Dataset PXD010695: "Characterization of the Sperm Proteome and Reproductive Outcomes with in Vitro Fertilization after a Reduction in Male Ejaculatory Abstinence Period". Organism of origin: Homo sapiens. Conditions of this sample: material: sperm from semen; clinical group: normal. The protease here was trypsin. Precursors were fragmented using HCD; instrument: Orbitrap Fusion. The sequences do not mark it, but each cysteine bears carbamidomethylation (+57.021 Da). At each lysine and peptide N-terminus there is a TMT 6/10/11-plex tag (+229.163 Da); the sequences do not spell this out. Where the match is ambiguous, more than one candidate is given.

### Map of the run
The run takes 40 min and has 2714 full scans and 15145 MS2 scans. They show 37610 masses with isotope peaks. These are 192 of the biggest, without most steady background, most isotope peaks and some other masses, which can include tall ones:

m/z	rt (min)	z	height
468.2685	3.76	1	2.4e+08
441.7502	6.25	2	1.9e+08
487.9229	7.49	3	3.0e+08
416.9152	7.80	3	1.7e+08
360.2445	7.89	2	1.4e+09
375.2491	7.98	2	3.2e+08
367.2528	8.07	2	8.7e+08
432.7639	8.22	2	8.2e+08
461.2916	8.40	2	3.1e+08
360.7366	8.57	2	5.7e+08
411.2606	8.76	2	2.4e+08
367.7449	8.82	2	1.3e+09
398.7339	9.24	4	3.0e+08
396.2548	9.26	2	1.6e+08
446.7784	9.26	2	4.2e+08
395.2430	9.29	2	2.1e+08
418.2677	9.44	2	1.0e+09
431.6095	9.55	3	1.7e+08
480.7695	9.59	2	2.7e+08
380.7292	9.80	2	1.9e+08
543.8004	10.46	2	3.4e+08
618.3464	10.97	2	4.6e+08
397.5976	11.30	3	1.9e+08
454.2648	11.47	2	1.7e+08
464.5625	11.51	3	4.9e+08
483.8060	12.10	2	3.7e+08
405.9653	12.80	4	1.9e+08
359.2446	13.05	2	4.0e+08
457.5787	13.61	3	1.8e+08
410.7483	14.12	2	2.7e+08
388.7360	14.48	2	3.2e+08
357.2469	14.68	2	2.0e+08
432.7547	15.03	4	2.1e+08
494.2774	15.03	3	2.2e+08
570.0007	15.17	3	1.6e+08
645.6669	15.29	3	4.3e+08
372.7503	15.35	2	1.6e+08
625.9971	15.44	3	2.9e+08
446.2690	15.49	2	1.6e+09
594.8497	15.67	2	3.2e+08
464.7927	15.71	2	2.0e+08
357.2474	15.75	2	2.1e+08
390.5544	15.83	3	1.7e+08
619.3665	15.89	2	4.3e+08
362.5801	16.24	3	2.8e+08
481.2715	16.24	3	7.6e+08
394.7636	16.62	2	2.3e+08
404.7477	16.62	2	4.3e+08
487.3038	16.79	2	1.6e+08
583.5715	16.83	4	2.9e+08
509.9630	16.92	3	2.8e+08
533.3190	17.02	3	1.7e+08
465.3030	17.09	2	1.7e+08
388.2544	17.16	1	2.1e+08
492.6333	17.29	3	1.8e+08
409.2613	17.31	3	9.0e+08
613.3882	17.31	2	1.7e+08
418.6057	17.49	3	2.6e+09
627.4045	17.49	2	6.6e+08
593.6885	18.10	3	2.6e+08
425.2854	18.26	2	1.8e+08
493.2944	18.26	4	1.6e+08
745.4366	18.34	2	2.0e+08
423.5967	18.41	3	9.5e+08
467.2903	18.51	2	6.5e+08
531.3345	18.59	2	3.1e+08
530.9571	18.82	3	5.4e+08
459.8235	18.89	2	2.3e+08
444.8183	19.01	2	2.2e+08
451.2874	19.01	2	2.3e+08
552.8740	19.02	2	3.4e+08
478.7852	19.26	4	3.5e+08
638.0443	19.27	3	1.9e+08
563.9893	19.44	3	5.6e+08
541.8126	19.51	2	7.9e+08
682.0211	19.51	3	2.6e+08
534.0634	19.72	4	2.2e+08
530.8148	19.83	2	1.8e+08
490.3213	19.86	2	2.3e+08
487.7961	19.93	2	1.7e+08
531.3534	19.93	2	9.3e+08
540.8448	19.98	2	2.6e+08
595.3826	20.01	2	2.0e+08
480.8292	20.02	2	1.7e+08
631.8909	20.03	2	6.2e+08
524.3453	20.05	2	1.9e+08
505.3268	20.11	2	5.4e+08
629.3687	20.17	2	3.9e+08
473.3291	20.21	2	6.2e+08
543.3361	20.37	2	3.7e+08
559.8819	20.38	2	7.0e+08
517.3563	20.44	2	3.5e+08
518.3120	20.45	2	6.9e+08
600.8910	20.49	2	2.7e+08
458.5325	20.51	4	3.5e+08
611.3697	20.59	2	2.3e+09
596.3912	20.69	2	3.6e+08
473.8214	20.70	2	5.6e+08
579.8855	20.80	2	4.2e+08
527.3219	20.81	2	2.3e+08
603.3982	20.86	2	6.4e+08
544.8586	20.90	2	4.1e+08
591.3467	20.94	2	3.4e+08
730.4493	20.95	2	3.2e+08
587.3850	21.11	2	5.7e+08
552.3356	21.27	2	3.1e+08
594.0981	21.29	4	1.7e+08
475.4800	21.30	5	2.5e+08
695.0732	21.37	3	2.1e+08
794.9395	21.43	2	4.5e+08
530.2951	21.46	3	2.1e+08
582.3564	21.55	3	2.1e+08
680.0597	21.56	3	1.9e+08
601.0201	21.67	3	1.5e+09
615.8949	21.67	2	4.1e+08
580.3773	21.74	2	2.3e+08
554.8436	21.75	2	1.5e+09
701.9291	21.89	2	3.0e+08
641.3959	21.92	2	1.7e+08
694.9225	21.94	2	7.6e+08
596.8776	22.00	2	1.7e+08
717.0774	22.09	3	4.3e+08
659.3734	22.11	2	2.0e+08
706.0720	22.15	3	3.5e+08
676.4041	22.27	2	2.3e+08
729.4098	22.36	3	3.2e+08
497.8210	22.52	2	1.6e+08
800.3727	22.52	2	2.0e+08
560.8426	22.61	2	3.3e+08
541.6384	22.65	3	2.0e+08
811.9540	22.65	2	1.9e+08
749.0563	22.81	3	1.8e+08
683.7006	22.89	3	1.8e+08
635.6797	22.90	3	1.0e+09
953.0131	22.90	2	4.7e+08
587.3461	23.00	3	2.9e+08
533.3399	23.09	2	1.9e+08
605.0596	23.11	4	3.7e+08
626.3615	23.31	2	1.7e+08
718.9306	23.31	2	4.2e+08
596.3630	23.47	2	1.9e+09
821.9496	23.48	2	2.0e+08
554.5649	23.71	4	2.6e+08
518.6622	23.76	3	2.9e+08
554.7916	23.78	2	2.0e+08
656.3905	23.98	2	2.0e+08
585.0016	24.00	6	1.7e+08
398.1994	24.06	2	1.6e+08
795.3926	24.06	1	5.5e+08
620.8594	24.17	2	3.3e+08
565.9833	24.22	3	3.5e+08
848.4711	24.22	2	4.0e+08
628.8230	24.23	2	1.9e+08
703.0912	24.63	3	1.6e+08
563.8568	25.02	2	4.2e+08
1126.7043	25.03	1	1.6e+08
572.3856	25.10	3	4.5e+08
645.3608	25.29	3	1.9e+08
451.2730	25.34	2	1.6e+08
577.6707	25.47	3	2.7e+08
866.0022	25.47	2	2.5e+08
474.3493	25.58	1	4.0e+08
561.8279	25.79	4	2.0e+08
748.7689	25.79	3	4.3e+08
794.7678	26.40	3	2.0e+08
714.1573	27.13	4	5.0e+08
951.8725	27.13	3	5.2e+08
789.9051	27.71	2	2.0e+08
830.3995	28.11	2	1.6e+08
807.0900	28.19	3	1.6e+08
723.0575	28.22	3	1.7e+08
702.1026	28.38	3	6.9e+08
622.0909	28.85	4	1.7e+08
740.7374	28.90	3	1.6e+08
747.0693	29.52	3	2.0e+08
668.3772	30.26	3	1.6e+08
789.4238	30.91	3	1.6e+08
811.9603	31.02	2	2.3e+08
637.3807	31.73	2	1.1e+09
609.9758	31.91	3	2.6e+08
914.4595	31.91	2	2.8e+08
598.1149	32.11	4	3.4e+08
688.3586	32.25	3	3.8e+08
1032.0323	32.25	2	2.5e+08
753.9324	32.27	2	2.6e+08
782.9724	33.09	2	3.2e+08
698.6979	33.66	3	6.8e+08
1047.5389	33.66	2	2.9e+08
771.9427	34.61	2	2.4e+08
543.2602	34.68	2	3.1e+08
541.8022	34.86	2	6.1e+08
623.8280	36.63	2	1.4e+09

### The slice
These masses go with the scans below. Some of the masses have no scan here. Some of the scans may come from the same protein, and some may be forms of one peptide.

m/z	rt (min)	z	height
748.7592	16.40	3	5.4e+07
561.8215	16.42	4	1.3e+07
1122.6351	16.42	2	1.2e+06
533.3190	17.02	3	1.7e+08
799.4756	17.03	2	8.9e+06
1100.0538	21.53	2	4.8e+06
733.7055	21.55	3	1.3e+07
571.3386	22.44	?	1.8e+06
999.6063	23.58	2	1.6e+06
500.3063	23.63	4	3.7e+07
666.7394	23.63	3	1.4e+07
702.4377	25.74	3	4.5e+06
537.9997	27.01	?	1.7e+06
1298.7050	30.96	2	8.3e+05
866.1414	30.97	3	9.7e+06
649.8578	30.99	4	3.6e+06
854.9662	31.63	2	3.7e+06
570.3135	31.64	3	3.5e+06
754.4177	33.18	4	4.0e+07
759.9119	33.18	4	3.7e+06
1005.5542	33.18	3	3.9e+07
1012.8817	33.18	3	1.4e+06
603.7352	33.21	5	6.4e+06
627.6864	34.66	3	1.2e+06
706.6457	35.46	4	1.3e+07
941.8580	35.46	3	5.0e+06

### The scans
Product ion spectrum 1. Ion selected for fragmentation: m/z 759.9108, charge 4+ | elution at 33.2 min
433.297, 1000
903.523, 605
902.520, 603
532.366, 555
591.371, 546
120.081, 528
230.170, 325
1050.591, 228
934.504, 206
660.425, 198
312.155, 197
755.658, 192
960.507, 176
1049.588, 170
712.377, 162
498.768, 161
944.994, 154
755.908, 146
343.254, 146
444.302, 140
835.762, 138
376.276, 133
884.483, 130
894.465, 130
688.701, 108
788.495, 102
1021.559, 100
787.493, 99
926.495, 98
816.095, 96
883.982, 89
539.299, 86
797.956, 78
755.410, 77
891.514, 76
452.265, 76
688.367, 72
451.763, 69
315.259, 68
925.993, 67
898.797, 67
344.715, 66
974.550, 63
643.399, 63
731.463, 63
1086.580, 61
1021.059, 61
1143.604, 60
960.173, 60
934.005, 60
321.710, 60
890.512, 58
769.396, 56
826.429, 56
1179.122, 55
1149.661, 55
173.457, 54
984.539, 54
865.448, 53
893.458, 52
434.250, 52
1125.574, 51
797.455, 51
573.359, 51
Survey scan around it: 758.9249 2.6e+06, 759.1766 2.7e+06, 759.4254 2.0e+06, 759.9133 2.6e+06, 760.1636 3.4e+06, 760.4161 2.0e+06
Putative IDs:
- ITFPVDFVTGDKFDENAQVGK, carrying a sodium ion in place of a proton (+21.982 Da) at an undetermined site (good, 90%)
Matched peaks: {"120.081": "immonium F", "230.170": "cleaved tag", "312.155": "int PVD", "315.259": "a1", "343.254": "b1", "376.276": "y1", "433.297": "y2", "444.302": "b2", "498.768": "y7++", "532.366": "y3", "539.299": "y10+++", "573.359": "b3-H2O", "591.371": "b3", "643.399": "y4-NH3", "660.425": "y4", "712.377": "y15+++", "731.463": "y5", "755.410": "prec-H2O++++", "755.658": "prec-NH3++++", "755.908": "prec-NH3++++ isotope", "787.493": "b5", "816.095": "y18+++", "894.465": "y12++", "898.797": "y20+++", "902.520": "b6", "903.523": "b6 isotope", "944.994": "y13++", "1021.059": "b14++", "1021.559": "b14++ isotope", "1049.588": "b7", "1125.574": "y16++"}

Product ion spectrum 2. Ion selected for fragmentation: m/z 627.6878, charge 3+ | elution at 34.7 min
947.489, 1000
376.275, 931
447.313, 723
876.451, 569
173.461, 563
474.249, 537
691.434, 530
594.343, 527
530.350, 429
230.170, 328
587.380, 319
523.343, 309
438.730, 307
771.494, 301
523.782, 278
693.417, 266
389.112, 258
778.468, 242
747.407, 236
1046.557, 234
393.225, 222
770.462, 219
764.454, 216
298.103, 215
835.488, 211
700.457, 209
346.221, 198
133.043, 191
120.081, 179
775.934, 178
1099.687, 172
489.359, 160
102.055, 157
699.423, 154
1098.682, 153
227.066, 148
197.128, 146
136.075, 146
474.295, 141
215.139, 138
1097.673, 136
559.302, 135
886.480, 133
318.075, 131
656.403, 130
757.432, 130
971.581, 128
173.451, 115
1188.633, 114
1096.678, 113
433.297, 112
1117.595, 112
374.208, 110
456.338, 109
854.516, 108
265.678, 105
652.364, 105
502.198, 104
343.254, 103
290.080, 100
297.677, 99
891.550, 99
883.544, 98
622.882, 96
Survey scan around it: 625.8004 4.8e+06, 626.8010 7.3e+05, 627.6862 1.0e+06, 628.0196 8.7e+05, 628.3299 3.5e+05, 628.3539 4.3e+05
Putative IDs:
- MLLCEAVAAVM[Oxidation]AK (firm, 98%)
Matched peaks: {"102.055": "immonium E", "133.043": "immonium C(cam)", "230.170": "cleaved tag", "265.678": "y3-CH4SO++", "297.677": "y3++", "376.275": "y1", "447.313": "y2", "474.295": "b2", "530.350": "y3-CH4SO", "587.380": "b3", "594.343": "y3", "693.417": "y4", "700.457": "y5-CH4SO", "747.407": "b4", "764.454": "y5", "771.494": "y6-CH4SO", "835.488": "y6", "876.451": "b5", "947.489": "b6", "1046.557": "b7", "1117.595": "b8", "1188.633": "b9"}

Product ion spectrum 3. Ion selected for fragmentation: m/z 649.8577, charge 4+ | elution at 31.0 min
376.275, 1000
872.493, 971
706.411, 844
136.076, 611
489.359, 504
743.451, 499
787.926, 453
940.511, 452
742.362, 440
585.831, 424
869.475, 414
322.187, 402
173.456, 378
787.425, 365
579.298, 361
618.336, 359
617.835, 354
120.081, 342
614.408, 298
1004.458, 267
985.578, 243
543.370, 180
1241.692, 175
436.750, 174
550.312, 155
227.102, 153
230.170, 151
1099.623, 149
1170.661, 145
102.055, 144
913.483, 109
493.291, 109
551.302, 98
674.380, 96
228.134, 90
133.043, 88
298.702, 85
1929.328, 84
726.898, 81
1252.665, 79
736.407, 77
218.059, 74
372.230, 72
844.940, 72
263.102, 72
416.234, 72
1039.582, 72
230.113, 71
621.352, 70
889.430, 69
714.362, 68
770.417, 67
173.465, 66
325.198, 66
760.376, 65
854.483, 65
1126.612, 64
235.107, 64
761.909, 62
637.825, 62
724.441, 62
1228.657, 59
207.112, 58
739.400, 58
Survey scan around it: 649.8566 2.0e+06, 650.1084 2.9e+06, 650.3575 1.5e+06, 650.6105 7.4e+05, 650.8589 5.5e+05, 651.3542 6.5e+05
Putative IDs:
- VLTAEELNAAQTSVAYGCIK (firm, 99%)
Matched peaks: {"102.055": "immonium E", "133.043": "immonium C(cam)", "136.076": "immonium Y", "207.112": "int AY-CO", "218.059": "int GC", "228.134": "int LN", "230.113": "int QT", "230.170": "cleaved tag", "235.107": "int AY", "325.198": "y3++", "376.275": "y1", "489.359": "y2", "543.370": "b3", "614.408": "b4", "706.411": "y4", "743.451": "b5", "854.483": "b6-H2O", "869.475": "y5", "872.493": "b6", "940.511": "y6", "985.578": "b7", "1039.582": "y7", "1099.623": "b8", "1126.612": "y8", "1170.661": "b9", "1241.692": "b10"}

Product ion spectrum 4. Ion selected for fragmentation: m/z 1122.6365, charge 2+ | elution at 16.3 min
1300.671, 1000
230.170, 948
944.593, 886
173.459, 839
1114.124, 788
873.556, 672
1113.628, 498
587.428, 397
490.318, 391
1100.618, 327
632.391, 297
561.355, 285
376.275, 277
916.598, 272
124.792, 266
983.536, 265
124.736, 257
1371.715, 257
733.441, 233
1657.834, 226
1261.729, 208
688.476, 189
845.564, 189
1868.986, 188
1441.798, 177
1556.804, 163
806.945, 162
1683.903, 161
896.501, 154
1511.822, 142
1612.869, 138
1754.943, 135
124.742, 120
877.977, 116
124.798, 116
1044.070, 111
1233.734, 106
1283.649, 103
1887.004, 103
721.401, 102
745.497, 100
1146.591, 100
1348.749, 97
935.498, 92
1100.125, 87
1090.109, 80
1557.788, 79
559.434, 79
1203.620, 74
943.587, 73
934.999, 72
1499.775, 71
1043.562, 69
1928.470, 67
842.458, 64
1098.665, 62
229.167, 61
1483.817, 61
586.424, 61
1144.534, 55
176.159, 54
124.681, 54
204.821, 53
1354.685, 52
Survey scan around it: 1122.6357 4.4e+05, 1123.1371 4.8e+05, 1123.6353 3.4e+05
Putative IDs:
- KTGQAPGYSYTAANK (firm, 99%)
Matched peaks: {"230.170": "cleaved tag", "376.275": "y1", "490.318": "y2", "559.434": "a1", "561.355": "y3", "587.428": "b1", "632.391": "y4", "688.476": "b2", "733.441": "y5", "745.497": "b3", "806.945": "b11++", "842.458": "b12++", "845.564": "a4", "873.556": "b4", "877.977": "b13++", "896.501": "y6", "916.598": "a5", "934.999": "b14++", "935.498": "b14++ isotope", "944.593": "b5", "983.536": "y7", "1098.665": "b7", "1113.628": "prec-H2O++", "1114.124": "prec-NH3++", "1146.591": "y8", "1203.620": "y9", "1233.734": "a8", "1261.729": "b8", "1283.649": "y10-NH3", "1300.671": "y10", "1348.749": "b9", "1354.685": "y11-NH3", "1371.715": "y11", "1499.775": "y12", "1511.822": "b10", "1556.804": "y13", "1612.869": "b11", "1657.834": "y14", "1683.903": "b12", "1754.943": "b13", "1868.986": "b14"}

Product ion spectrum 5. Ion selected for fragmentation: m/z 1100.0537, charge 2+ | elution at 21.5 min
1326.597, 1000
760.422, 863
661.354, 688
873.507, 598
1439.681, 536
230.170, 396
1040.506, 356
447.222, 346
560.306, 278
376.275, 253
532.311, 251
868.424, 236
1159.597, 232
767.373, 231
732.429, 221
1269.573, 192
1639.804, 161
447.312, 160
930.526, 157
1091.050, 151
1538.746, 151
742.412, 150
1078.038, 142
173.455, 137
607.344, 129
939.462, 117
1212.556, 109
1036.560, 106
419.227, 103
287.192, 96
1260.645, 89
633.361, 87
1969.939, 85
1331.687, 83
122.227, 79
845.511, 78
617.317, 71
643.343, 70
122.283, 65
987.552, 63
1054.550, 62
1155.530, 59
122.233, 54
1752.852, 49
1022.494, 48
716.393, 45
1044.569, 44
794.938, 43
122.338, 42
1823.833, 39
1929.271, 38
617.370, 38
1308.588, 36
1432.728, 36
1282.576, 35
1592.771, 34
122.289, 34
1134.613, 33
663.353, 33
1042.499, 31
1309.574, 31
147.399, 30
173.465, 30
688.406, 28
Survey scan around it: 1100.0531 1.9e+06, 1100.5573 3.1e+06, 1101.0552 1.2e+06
Putative IDs:
- GCITVIGGGDTATCCAK (firm, 99%)
Matched peaks: {"230.170": "cleaved tag", "287.192": "b1", "376.275": "y1", "419.227": "a2", "447.222": "b2", "447.312": "y2", "532.311": "a3", "560.306": "b3", "607.344": "y3", "633.361": "a4", "643.343": "b4-H2O", "661.354": "b4", "732.429": "a5", "742.412": "b5-H2O", "760.422": "b5", "767.373": "y4", "845.511": "a6", "868.424": "y5", "873.507": "b6", "930.526": "b7", "939.462": "y6", "987.552": "b8", "1022.494": "y7-H2O", "1040.506": "y7", "1044.569": "b9", "1091.050": "prec-H2O++", "1155.530": "y8", "1159.597": "b10", "1212.556": "y9", "1260.645": "b11", "1269.573": "y10", "1308.588": "y11-H2O", "1309.574": "y11-NH3", "1326.597": "y11", "1331.687": "b12", "1432.728": "b13", "1439.681": "y12", "1538.746": "y13", "1592.771": "b14", "1639.804": "y14", "1823.833": "b16"}

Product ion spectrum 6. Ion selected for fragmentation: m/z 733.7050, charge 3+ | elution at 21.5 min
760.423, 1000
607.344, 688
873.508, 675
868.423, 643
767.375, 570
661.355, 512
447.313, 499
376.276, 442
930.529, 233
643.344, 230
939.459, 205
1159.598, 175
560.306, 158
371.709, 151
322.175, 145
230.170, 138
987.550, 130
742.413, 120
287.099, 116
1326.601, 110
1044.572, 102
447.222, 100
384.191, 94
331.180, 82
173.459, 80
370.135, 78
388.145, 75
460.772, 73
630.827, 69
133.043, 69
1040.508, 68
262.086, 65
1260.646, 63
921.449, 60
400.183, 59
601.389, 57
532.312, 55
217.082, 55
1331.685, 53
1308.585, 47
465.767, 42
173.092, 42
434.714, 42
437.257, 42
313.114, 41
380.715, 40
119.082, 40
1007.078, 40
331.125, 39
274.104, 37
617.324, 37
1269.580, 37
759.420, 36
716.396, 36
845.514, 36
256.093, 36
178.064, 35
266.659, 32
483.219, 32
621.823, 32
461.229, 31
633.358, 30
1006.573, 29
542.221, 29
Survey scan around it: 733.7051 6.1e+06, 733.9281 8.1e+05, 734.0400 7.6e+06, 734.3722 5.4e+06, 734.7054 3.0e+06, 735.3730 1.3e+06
The same neutral mass as scan 5, at another charge and at about the same time. The peaks in common include scan 5's y2, y3, y4, y5, y6, y7, y10 and y11.
Putative IDs:
- GCITVIGGGDTATCCAK (firm, 99%)
Matched peaks: {"133.043": "immonium C(cam)", "173.092": "int TA", "217.082": "int DT", "230.170": "cleaved tag", "256.093": "int GDT-H2O", "262.086": "int TC", "274.104": "int GDT", "287.099": "int GGGD", "331.125": "int GGDT", "376.276": "y1", "384.191": "y4++", "434.714": "y5++", "447.222": "b2", "447.313": "y2", "461.229": "y6-H2O++", "532.312": "a3", "560.306": "b3", "607.344": "y3", "633.358": "a4", "643.344": "b4-H2O", "661.355": "b4", "742.413": "b5-H2O", "760.423": "b5", "767.375": "y4", "845.514": "a6", "868.423": "y5", "873.508": "b6", "921.449": "y6-H2O", "930.529": "b7", "939.459": "y6", "987.550": "b8", "1040.508": "y7", "1044.572": "b9", "1159.598": "b10", "1260.646": "b11", "1269.580": "y10", "1308.585": "y11-H2O", "1326.601": "y11", "1331.685": "b12"}

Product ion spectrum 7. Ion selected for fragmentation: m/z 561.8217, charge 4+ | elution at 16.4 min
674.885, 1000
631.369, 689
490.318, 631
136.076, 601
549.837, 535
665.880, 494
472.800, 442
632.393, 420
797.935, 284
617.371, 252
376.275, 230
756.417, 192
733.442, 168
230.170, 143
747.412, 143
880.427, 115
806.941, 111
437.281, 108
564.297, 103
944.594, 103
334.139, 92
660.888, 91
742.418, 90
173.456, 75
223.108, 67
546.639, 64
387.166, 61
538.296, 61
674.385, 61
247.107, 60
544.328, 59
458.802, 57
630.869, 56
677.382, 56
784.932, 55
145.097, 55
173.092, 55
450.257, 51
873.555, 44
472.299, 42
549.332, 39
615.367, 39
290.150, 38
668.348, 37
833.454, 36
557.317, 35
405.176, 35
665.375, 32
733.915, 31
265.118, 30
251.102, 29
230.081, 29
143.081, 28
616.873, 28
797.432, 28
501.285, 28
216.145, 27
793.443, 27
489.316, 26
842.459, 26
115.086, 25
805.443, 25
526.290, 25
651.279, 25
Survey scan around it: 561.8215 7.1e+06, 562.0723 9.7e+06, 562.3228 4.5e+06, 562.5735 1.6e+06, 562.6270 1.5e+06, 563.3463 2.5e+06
Same neutral mass as scan 4, in a different charge state and at about the same time. Shared peaks include scan 4's b4, b5, b11++, b12++, y1, y2, y4 and y5.
Putative IDs:
- KTGQAPGYSYTAANK (firm, 99%)
Matched peaks: {"115.086": "int AA-CO", "136.076": "immonium Y", "143.081": "int AA", "145.097": "int TA-CO", "173.092": "int TA", "223.108": "int YS-CO", "230.170": "cleaved tag", "247.107": "int YT-H2O", "251.102": "int YS", "265.118": "int YT", "376.275": "y1", "405.176": "int PGYS", "437.281": "b4++", "472.800": "b5++", "490.318": "y2", "544.328": "y3-NH3", "549.837": "b7++", "557.317": "prec-H2O++++", "615.367": "y4-NH3", "631.369": "b8++", "632.393": "y4", "665.880": "b9-H2O++", "674.885": "b9++", "733.442": "y5", "747.412": "b10-H2O++", "756.417": "b10++", "797.935": "b11-H2O++", "806.941": "b11++", "833.454": "b12-H2O++", "842.459": "b12++", "873.555": "b4", "944.594": "b5"}

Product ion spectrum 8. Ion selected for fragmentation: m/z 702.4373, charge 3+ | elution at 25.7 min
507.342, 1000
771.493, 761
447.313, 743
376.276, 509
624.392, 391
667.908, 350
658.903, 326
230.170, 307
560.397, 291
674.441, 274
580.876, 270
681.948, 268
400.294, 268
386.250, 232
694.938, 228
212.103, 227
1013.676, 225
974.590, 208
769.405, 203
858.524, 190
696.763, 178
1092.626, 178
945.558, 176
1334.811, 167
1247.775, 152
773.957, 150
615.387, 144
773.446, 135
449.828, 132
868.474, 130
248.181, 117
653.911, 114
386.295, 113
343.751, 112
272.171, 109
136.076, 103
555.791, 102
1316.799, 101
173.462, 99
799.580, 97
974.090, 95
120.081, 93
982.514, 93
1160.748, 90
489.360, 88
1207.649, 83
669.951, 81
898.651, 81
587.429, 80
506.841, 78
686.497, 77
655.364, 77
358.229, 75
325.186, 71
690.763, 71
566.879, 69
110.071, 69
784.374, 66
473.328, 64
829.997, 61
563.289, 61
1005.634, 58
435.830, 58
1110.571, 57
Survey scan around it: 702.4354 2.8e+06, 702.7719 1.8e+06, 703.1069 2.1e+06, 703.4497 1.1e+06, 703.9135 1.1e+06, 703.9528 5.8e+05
Putative IDs:
- KVIVDFSSPNIAK (firm, 99%)
Matched peaks: {"120.081": "immonium F", "212.103": "int PN", "230.170": "cleaved tag", "325.186": "int PNI", "343.751": "b2++", "376.276": "y1", "386.250": "y5++", "400.294": "b3++", "447.313": "y2", "449.828": "b4++", "507.342": "b5++", "560.397": "y3", "580.876": "b6++", "587.429": "b1", "615.387": "b7-H2O++", "624.392": "b7++", "658.903": "b8-H2O++", "667.908": "b8++", "674.441": "y4", "686.497": "b2", "696.763": "prec-NH3+++", "771.493": "y5", "799.580": "b3", "829.997": "b11++", "858.524": "y6", "898.651": "b4", "945.558": "y7", "1013.676": "b5", "1092.626": "y8", "1160.748": "b6", "1207.649": "y9", "1247.775": "b7", "1316.799": "b8-H2O", "1334.811": "b8"}

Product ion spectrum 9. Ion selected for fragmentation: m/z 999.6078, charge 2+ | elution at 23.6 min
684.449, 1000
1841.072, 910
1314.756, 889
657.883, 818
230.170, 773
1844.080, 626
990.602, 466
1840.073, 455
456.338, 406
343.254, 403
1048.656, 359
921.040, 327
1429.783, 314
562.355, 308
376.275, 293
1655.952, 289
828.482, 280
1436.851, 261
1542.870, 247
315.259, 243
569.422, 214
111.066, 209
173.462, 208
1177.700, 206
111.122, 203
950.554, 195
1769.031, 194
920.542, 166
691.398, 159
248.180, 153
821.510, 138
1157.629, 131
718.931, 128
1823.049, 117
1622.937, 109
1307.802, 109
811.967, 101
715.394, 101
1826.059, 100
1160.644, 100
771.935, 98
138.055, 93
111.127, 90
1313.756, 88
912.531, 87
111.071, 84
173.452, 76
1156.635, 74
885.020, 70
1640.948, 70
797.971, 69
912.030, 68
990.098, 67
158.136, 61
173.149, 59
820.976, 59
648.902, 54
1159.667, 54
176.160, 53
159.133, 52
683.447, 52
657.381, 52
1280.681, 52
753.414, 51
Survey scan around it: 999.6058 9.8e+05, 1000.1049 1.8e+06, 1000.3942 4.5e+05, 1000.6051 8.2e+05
Putative IDs:
- ILLDHEKEWK (firm, 99%)
Matched peaks: {"230.170": "cleaved tag", "315.259": "a1", "343.254": "b1", "376.275": "y1", "456.338": "b2", "562.355": "y2", "569.422": "b3", "657.883": "y6++", "684.449": "b4", "691.398": "y3", "715.394": "y7++", "718.931": "b8++", "753.414": "int HEKE", "771.935": "y8++", "811.967": "b9++", "821.510": "b5", "828.482": "y9++", "950.554": "b6", "990.602": "prec-H2O++", "1048.656": "y4", "1177.700": "y5", "1307.802": "b7", "1314.756": "y6", "1429.783": "y7", "1436.851": "b8", "1542.870": "y8", "1622.937": "b9", "1655.952": "y9"}

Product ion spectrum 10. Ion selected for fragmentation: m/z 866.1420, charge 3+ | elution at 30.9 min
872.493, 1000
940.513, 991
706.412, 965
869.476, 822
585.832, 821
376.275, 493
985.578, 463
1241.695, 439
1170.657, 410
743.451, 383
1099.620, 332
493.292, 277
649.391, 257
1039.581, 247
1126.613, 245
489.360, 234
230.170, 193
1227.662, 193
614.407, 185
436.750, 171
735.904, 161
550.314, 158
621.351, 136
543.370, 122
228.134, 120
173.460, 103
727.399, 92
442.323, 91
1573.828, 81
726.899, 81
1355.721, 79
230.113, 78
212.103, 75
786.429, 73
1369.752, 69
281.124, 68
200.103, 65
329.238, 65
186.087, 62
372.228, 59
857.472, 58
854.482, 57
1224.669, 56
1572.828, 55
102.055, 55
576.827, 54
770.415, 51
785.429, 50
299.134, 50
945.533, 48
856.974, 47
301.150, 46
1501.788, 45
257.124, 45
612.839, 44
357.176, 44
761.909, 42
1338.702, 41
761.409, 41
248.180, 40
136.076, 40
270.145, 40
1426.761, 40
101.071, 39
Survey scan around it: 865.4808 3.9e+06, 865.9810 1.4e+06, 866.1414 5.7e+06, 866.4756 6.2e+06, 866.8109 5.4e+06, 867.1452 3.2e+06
The same neutral mass as scan 3, at another charge and at about the same time. Recurring here: scan 3's b10, y1, y2, y4, y5, y6, y7 and y8.
Putative IDs:
- VLTAEELNAAQTSVAYGCIK (firm, 99%)
Matched peaks: {"101.071": "immonium Q", "102.055": "immonium E", "136.076": "immonium Y", "186.087": "int NA", "200.103": "int AQ", "212.103": "int QT-H2O", "228.134": "int LN", "230.113": "int QT", "230.170": "cleaved tag", "257.124": "int NAA", "301.150": "int AQT", "329.238": "b1", "357.176": "int ELN", "376.275": "y1", "442.323": "b2", "489.360": "y2", "543.370": "b3", "614.407": "b4", "649.391": "y3", "706.412": "y4", "743.451": "b5", "854.482": "b6-H2O", "869.476": "y5", "872.493": "b6", "940.513": "y6", "985.578": "b7", "1039.581": "y7", "1099.620": "b8", "1126.613": "y8", "1170.657": "b9", "1224.669": "b10-NH3", "1227.662": "y9", "1241.695": "b10", "1338.702": "y10-NH3", "1355.721": "y10", "1369.752": "b11", "1426.761": "y11"}

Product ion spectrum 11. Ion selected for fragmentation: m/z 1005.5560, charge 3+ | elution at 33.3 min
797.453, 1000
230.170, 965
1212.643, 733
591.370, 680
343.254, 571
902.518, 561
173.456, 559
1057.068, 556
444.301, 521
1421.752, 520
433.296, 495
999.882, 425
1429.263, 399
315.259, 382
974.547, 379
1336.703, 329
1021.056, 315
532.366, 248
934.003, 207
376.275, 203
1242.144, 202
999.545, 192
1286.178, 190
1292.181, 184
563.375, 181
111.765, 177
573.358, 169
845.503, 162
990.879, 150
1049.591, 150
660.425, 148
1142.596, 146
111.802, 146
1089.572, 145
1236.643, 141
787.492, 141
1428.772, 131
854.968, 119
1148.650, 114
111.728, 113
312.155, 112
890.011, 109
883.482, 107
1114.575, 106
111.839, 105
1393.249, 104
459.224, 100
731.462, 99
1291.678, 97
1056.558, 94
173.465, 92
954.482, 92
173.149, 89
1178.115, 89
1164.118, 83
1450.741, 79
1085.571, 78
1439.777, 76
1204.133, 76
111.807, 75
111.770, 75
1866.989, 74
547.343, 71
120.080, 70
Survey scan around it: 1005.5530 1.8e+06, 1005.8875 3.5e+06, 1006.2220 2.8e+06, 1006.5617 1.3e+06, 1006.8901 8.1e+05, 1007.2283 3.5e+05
Against scan 1, the neutral mass is about 21.97 Da lighter. Recurring here: that scan's b6, b7, b14++, y1, y2, y3, y4 and y5. Shifted by that mass, divided by the ion's charge: scan 1's y12++ to 883.482, y13++ to 934.003, y16++ to 1114.575.
Putative IDs:
- ITFPVDFVTGDKFDENAQVGK (firm, 99%)
Matched peaks: {"120.080": "immonium F", "230.170": "cleaved tag", "312.155": "int PVD", "315.259": "a1", "343.254": "b1", "376.275": "y1", "433.296": "y2", "444.301": "b2", "459.224": "int FPVD", "532.366": "y3", "563.375": "a3", "573.358": "b3-H2O", "591.370": "b3", "660.425": "y4", "731.462": "y5", "787.492": "b5", "797.453": "y10++", "845.503": "y6", "854.968": "y11++", "883.482": "y12++", "890.011": "b12++", "902.518": "b6", "934.003": "y13++", "974.547": "y7", "999.545": "prec-H2O+++", "999.882": "prec-NH3+++", "1021.056": "b14++", "1049.591": "b7", "1057.068": "y15++", "1085.571": "b15++", "1089.572": "y8", "1114.575": "y16++", "1142.596": "b16++", "1148.650": "b8", "1164.118": "y17++", "1178.115": "b17++", "1204.133": "y18-NH3++", "1212.643": "y18++", "1236.643": "y9", "1242.144": "b18++", "1286.178": "y19++", "1291.678": "b19++", "1292.181": "b19++ isotope", "1336.703": "y20++", "1421.752": "b11", "1866.989": "y13"}

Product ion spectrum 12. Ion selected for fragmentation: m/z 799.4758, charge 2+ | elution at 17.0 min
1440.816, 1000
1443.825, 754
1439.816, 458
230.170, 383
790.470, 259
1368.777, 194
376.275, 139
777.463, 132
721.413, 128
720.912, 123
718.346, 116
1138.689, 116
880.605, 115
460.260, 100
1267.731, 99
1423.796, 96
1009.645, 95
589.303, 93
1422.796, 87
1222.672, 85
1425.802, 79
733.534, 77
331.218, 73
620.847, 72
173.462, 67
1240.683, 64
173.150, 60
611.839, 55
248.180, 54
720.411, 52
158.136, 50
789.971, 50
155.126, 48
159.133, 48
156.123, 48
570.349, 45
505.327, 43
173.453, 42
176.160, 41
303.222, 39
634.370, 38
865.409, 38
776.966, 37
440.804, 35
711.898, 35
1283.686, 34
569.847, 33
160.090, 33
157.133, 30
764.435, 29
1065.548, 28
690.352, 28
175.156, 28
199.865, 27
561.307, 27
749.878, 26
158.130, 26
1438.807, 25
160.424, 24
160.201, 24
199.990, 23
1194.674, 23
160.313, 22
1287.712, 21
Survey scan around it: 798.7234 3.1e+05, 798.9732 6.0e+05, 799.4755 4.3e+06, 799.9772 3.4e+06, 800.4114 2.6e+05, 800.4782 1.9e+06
Putative IDs:
- TEEEFKK (firm, 99%)
Matched peaks: {"230.170": "cleaved tag", "303.222": "a1", "331.218": "b1", "376.275": "y1", "460.260": "b2", "505.327": "y4++", "561.307": "a3", "569.847": "y5++", "570.349": "y5++ isotope", "589.303": "b3", "611.839": "b6++", "634.370": "y6++", "690.352": "a4", "718.346": "b4", "733.534": "y2", "790.470": "prec-H2O++", "865.409": "b5", "880.605": "y3", "1009.645": "y4", "1138.689": "y5", "1194.674": "a6", "1222.672": "b6", "1267.731": "y6"}

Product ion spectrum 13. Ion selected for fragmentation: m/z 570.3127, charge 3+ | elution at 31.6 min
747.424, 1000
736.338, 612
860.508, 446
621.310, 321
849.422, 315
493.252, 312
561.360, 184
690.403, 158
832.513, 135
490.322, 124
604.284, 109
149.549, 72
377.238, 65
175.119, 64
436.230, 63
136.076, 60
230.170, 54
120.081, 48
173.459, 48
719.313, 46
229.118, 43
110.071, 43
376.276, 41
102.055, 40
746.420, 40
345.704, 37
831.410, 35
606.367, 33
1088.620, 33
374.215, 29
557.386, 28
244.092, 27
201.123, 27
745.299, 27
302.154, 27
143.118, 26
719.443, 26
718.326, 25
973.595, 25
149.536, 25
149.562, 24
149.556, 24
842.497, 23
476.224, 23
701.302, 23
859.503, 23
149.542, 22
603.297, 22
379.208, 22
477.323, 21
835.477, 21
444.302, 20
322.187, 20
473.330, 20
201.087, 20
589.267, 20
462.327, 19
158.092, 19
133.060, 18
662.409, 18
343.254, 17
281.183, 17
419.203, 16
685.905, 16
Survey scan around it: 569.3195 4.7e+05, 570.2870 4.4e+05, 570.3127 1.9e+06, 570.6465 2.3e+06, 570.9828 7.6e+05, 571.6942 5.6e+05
Putative IDs:
- FIAEGIIDQGGGFR (firm, 99%)
Matched peaks: {"102.055": "immonium E", "120.081": "immonium F", "158.092": "y1-NH3", "175.119": "y1", "201.087": "int AE", "201.123": "int ID-CO", "229.118": "int ID", "230.170": "cleaved tag", "244.092": "int DQ", "322.187": "y2", "377.238": "b1", "379.208": "y3", "419.203": "y4-NH3", "436.230": "y4", "462.327": "a2", "476.224": "y5-NH3", "490.322": "b2", "493.252": "y5", "561.360": "b3", "604.284": "y6-NH3", "621.310": "y6", "662.409": "a4", "690.403": "b4", "718.326": "y7-H2O", "719.313": "y7-NH3", "736.338": "y7", "747.424": "b5", "831.410": "y8-H2O", "832.513": "a6", "842.497": "b6-H2O", "849.422": "y8", "860.508": "b6", "973.595": "b7", "1088.620": "b8"}

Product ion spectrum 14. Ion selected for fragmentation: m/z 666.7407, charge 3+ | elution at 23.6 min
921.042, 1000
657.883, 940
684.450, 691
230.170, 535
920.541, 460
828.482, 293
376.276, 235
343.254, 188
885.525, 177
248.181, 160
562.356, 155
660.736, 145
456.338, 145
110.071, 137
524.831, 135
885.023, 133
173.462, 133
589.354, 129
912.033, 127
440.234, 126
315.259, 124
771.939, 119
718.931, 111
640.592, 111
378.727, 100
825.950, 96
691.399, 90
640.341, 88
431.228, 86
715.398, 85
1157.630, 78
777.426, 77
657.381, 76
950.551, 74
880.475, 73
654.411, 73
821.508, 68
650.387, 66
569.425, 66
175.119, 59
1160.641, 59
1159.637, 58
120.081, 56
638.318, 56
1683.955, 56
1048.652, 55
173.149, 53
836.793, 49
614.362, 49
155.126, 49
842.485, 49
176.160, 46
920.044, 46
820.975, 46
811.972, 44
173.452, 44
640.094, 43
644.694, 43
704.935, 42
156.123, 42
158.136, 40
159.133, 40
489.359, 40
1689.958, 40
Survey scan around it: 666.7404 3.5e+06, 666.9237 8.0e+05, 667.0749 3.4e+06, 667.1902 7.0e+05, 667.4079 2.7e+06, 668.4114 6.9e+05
Same neutral mass as scan 9, at another charge and at about the same time. The peaks in common include scan 9's y1, y2, y3, y4, y6++, y7++, y8++ and y9++.
Putative IDs:
- ILLDHEKEWK (firm, 99%)
Matched peaks: {"110.071": "immonium H", "230.170": "cleaved tag", "315.259": "a1", "343.254": "b1", "376.276": "y1", "456.338": "b2", "524.831": "y4++", "562.356": "y2", "569.425": "b3", "589.354": "y5++", "654.411": "b7++", "657.883": "y6++", "660.736": "prec-H2O+++", "684.450": "b4", "691.399": "y3", "715.398": "y7++", "718.931": "b8++", "771.939": "y8++", "811.972": "b9++", "821.508": "b5", "828.482": "y9++", "950.551": "b6", "1048.652": "y4"}

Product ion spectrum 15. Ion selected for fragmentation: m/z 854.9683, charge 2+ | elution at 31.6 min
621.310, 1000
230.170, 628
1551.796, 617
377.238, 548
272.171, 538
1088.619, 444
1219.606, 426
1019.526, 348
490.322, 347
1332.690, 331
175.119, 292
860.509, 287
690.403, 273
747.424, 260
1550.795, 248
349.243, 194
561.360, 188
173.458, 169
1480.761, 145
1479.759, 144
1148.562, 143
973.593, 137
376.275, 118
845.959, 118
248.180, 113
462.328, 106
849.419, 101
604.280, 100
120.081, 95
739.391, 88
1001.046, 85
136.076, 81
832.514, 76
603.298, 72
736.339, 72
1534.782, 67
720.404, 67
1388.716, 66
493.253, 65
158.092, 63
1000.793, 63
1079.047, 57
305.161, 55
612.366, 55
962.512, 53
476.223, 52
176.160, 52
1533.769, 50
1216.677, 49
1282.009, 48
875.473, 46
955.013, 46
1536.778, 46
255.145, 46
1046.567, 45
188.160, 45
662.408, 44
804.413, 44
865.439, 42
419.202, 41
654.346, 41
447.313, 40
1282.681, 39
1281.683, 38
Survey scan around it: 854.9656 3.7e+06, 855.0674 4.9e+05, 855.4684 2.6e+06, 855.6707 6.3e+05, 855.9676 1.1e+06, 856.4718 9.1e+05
Same neutral mass as scan 13, in a different charge state and at about the same time. Recurring here: scan 13's b6, b7, b8, y1, y5, y6, y7 and y8.
Putative IDs:
- FIAEGIIDQGGGFR (firm, 99%)
Matched peaks: {"120.081": "immonium F", "158.092": "y1-NH3", "175.119": "y1", "230.170": "cleaved tag", "305.161": "y2-NH3", "349.243": "a1", "377.238": "b1", "419.202": "y4-NH3", "462.328": "a2", "476.223": "y5-NH3", "490.322": "b2", "493.253": "y5", "561.360": "b3", "604.280": "y6-NH3", "621.310": "y6", "662.408": "a4", "690.403": "b4", "736.339": "y7", "747.424": "b5", "832.514": "a6", "845.959": "prec-H2O++", "849.419": "y8", "860.509": "b6", "962.512": "y9", "973.593": "b7", "1019.526": "y10", "1088.619": "b8", "1148.562": "y11", "1216.677": "b9", "1219.606": "y12", "1332.690": "y13"}

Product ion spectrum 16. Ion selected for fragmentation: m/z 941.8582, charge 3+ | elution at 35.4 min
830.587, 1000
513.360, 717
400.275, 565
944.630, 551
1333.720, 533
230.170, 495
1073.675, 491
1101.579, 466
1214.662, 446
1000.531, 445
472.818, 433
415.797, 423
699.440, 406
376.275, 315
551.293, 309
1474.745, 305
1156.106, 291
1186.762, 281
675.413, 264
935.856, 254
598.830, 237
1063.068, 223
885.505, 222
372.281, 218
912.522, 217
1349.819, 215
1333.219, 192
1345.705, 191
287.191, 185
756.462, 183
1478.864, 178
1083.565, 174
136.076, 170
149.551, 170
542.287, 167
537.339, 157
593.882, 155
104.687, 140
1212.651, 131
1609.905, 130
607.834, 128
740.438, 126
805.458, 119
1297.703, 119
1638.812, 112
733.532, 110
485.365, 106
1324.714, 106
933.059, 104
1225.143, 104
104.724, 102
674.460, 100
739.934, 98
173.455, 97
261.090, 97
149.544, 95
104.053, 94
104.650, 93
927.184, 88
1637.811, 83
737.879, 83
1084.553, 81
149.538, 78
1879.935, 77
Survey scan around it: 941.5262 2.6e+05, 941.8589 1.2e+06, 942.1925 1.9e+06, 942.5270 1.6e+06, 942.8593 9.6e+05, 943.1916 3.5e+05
Putative IDs:
- GIIWGEDTLMEYLENPKK (firm, 99%)
Matched peaks: {"104.053": "immonium M", "136.076": "immonium Y", "230.170": "cleaved tag", "261.090": "int ME", "287.191": "b1", "372.281": "a2", "376.275": "y1", "400.275": "b2", "415.797": "y3++", "472.818": "y4++", "485.365": "a3", "513.360": "b3", "537.339": "y5++", "593.882": "y6++", "675.413": "y7++", "699.440": "b4", "733.532": "y2", "739.934": "y8++", "740.438": "y8++ isotope", "756.462": "b5", "805.458": "y9++", "830.587": "y3", "885.505": "b6", "912.522": "y11++", "935.856": "prec-H2O+++", "944.630": "y4", "1000.531": "b7", "1063.068": "y14++", "1073.675": "y5", "1083.565": "b8-H2O", "1101.579": "b8", "1156.106": "y15++", "1186.762": "y6", "1212.651": "y16++", "1214.662": "b9", "1345.705": "b10", "1349.819": "y7", "1474.745": "b11", "1478.864": "y8", "1609.905": "y9", "1637.811": "b12", "1638.812": "b12 isotope", "1879.935": "b14"}

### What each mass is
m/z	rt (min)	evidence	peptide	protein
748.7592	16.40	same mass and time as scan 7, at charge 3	KTGQAPGYSYTAANK	CYCS
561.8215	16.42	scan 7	KTGQAPGYSYTAANK	CYCS
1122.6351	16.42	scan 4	KTGQAPGYSYTAANK	CYCS
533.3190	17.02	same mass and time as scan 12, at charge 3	TEEEFKK	RARS1 (or a close relative)
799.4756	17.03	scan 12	TEEEFKK	RARS1 (or a close relative)
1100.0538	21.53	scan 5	GCITVIGGGDTATCCAK	PGK2
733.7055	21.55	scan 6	GCITVIGGGDTATCCAK	PGK2
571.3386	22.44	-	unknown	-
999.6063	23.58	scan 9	ILLDHEKEWK	RARS1
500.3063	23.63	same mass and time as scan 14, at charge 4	ILLDHEKEWK	RARS1
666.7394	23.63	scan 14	ILLDHEKEWK	RARS1
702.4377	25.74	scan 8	KVIVDFSSPNIAK	RARS1
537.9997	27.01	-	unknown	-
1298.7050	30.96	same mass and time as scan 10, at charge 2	VLTAEELNAAQTSVAYGCIK	RARS1
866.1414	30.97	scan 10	VLTAEELNAAQTSVAYGCIK	RARS1
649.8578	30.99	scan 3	VLTAEELNAAQTSVAYGCIK	RARS1
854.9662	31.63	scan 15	FIAEGIIDQGGGFR	HECTD3
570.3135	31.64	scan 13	FIAEGIIDQGGGFR	HECTD3
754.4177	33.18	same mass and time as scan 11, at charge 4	ITFPVDFVTGDKFDENAQVGK	PGK2
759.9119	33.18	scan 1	ITFPVDFVTGDKFDENAQVGK plus a sodium ion in place of a proton (+21.982 Da), site not determined	PGK2
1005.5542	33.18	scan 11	ITFPVDFVTGDKFDENAQVGK	PGK2
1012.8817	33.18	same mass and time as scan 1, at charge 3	ITFPVDFVTGDKFDENAQVGK plus a sodium ion in place of a proton (+21.982 Da), site not determined	PGK2
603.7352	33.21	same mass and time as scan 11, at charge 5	ITFPVDFVTGDKFDENAQVGK	PGK2
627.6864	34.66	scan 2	MLLCEAVAAVM[Oxidation]AK	RARS1
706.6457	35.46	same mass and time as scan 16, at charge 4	GIIWGEDTLMEYLENPKK	CYCS
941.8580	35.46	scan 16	GIIWGEDTLMEYLENPKK	CYCS

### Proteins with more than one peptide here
- Scans 1, 5, 6 and 11: 2 peptides of Phosphoglycerate kinase 2 (PGK2, P07205). These scans cover residues 280-300 and 366-382 of its 417 residues.
- Scans 2, 3, 8, 9, 10, 12 and 14: 5 peptides of Arginine--tRNA ligase, cytoplasmic (RARS1, P54136). These scans cover residues 193-205, 282-288, 485-504, 564-573 and 635-647 of its 660 residues. 1 of the peptides could also come from a close relative.
- Scans 4, 7 and 16: 2 peptides of Cytochrome c (CYCS, P99999). These scans cover residues 40-54 and 57-74 of its 105 residues.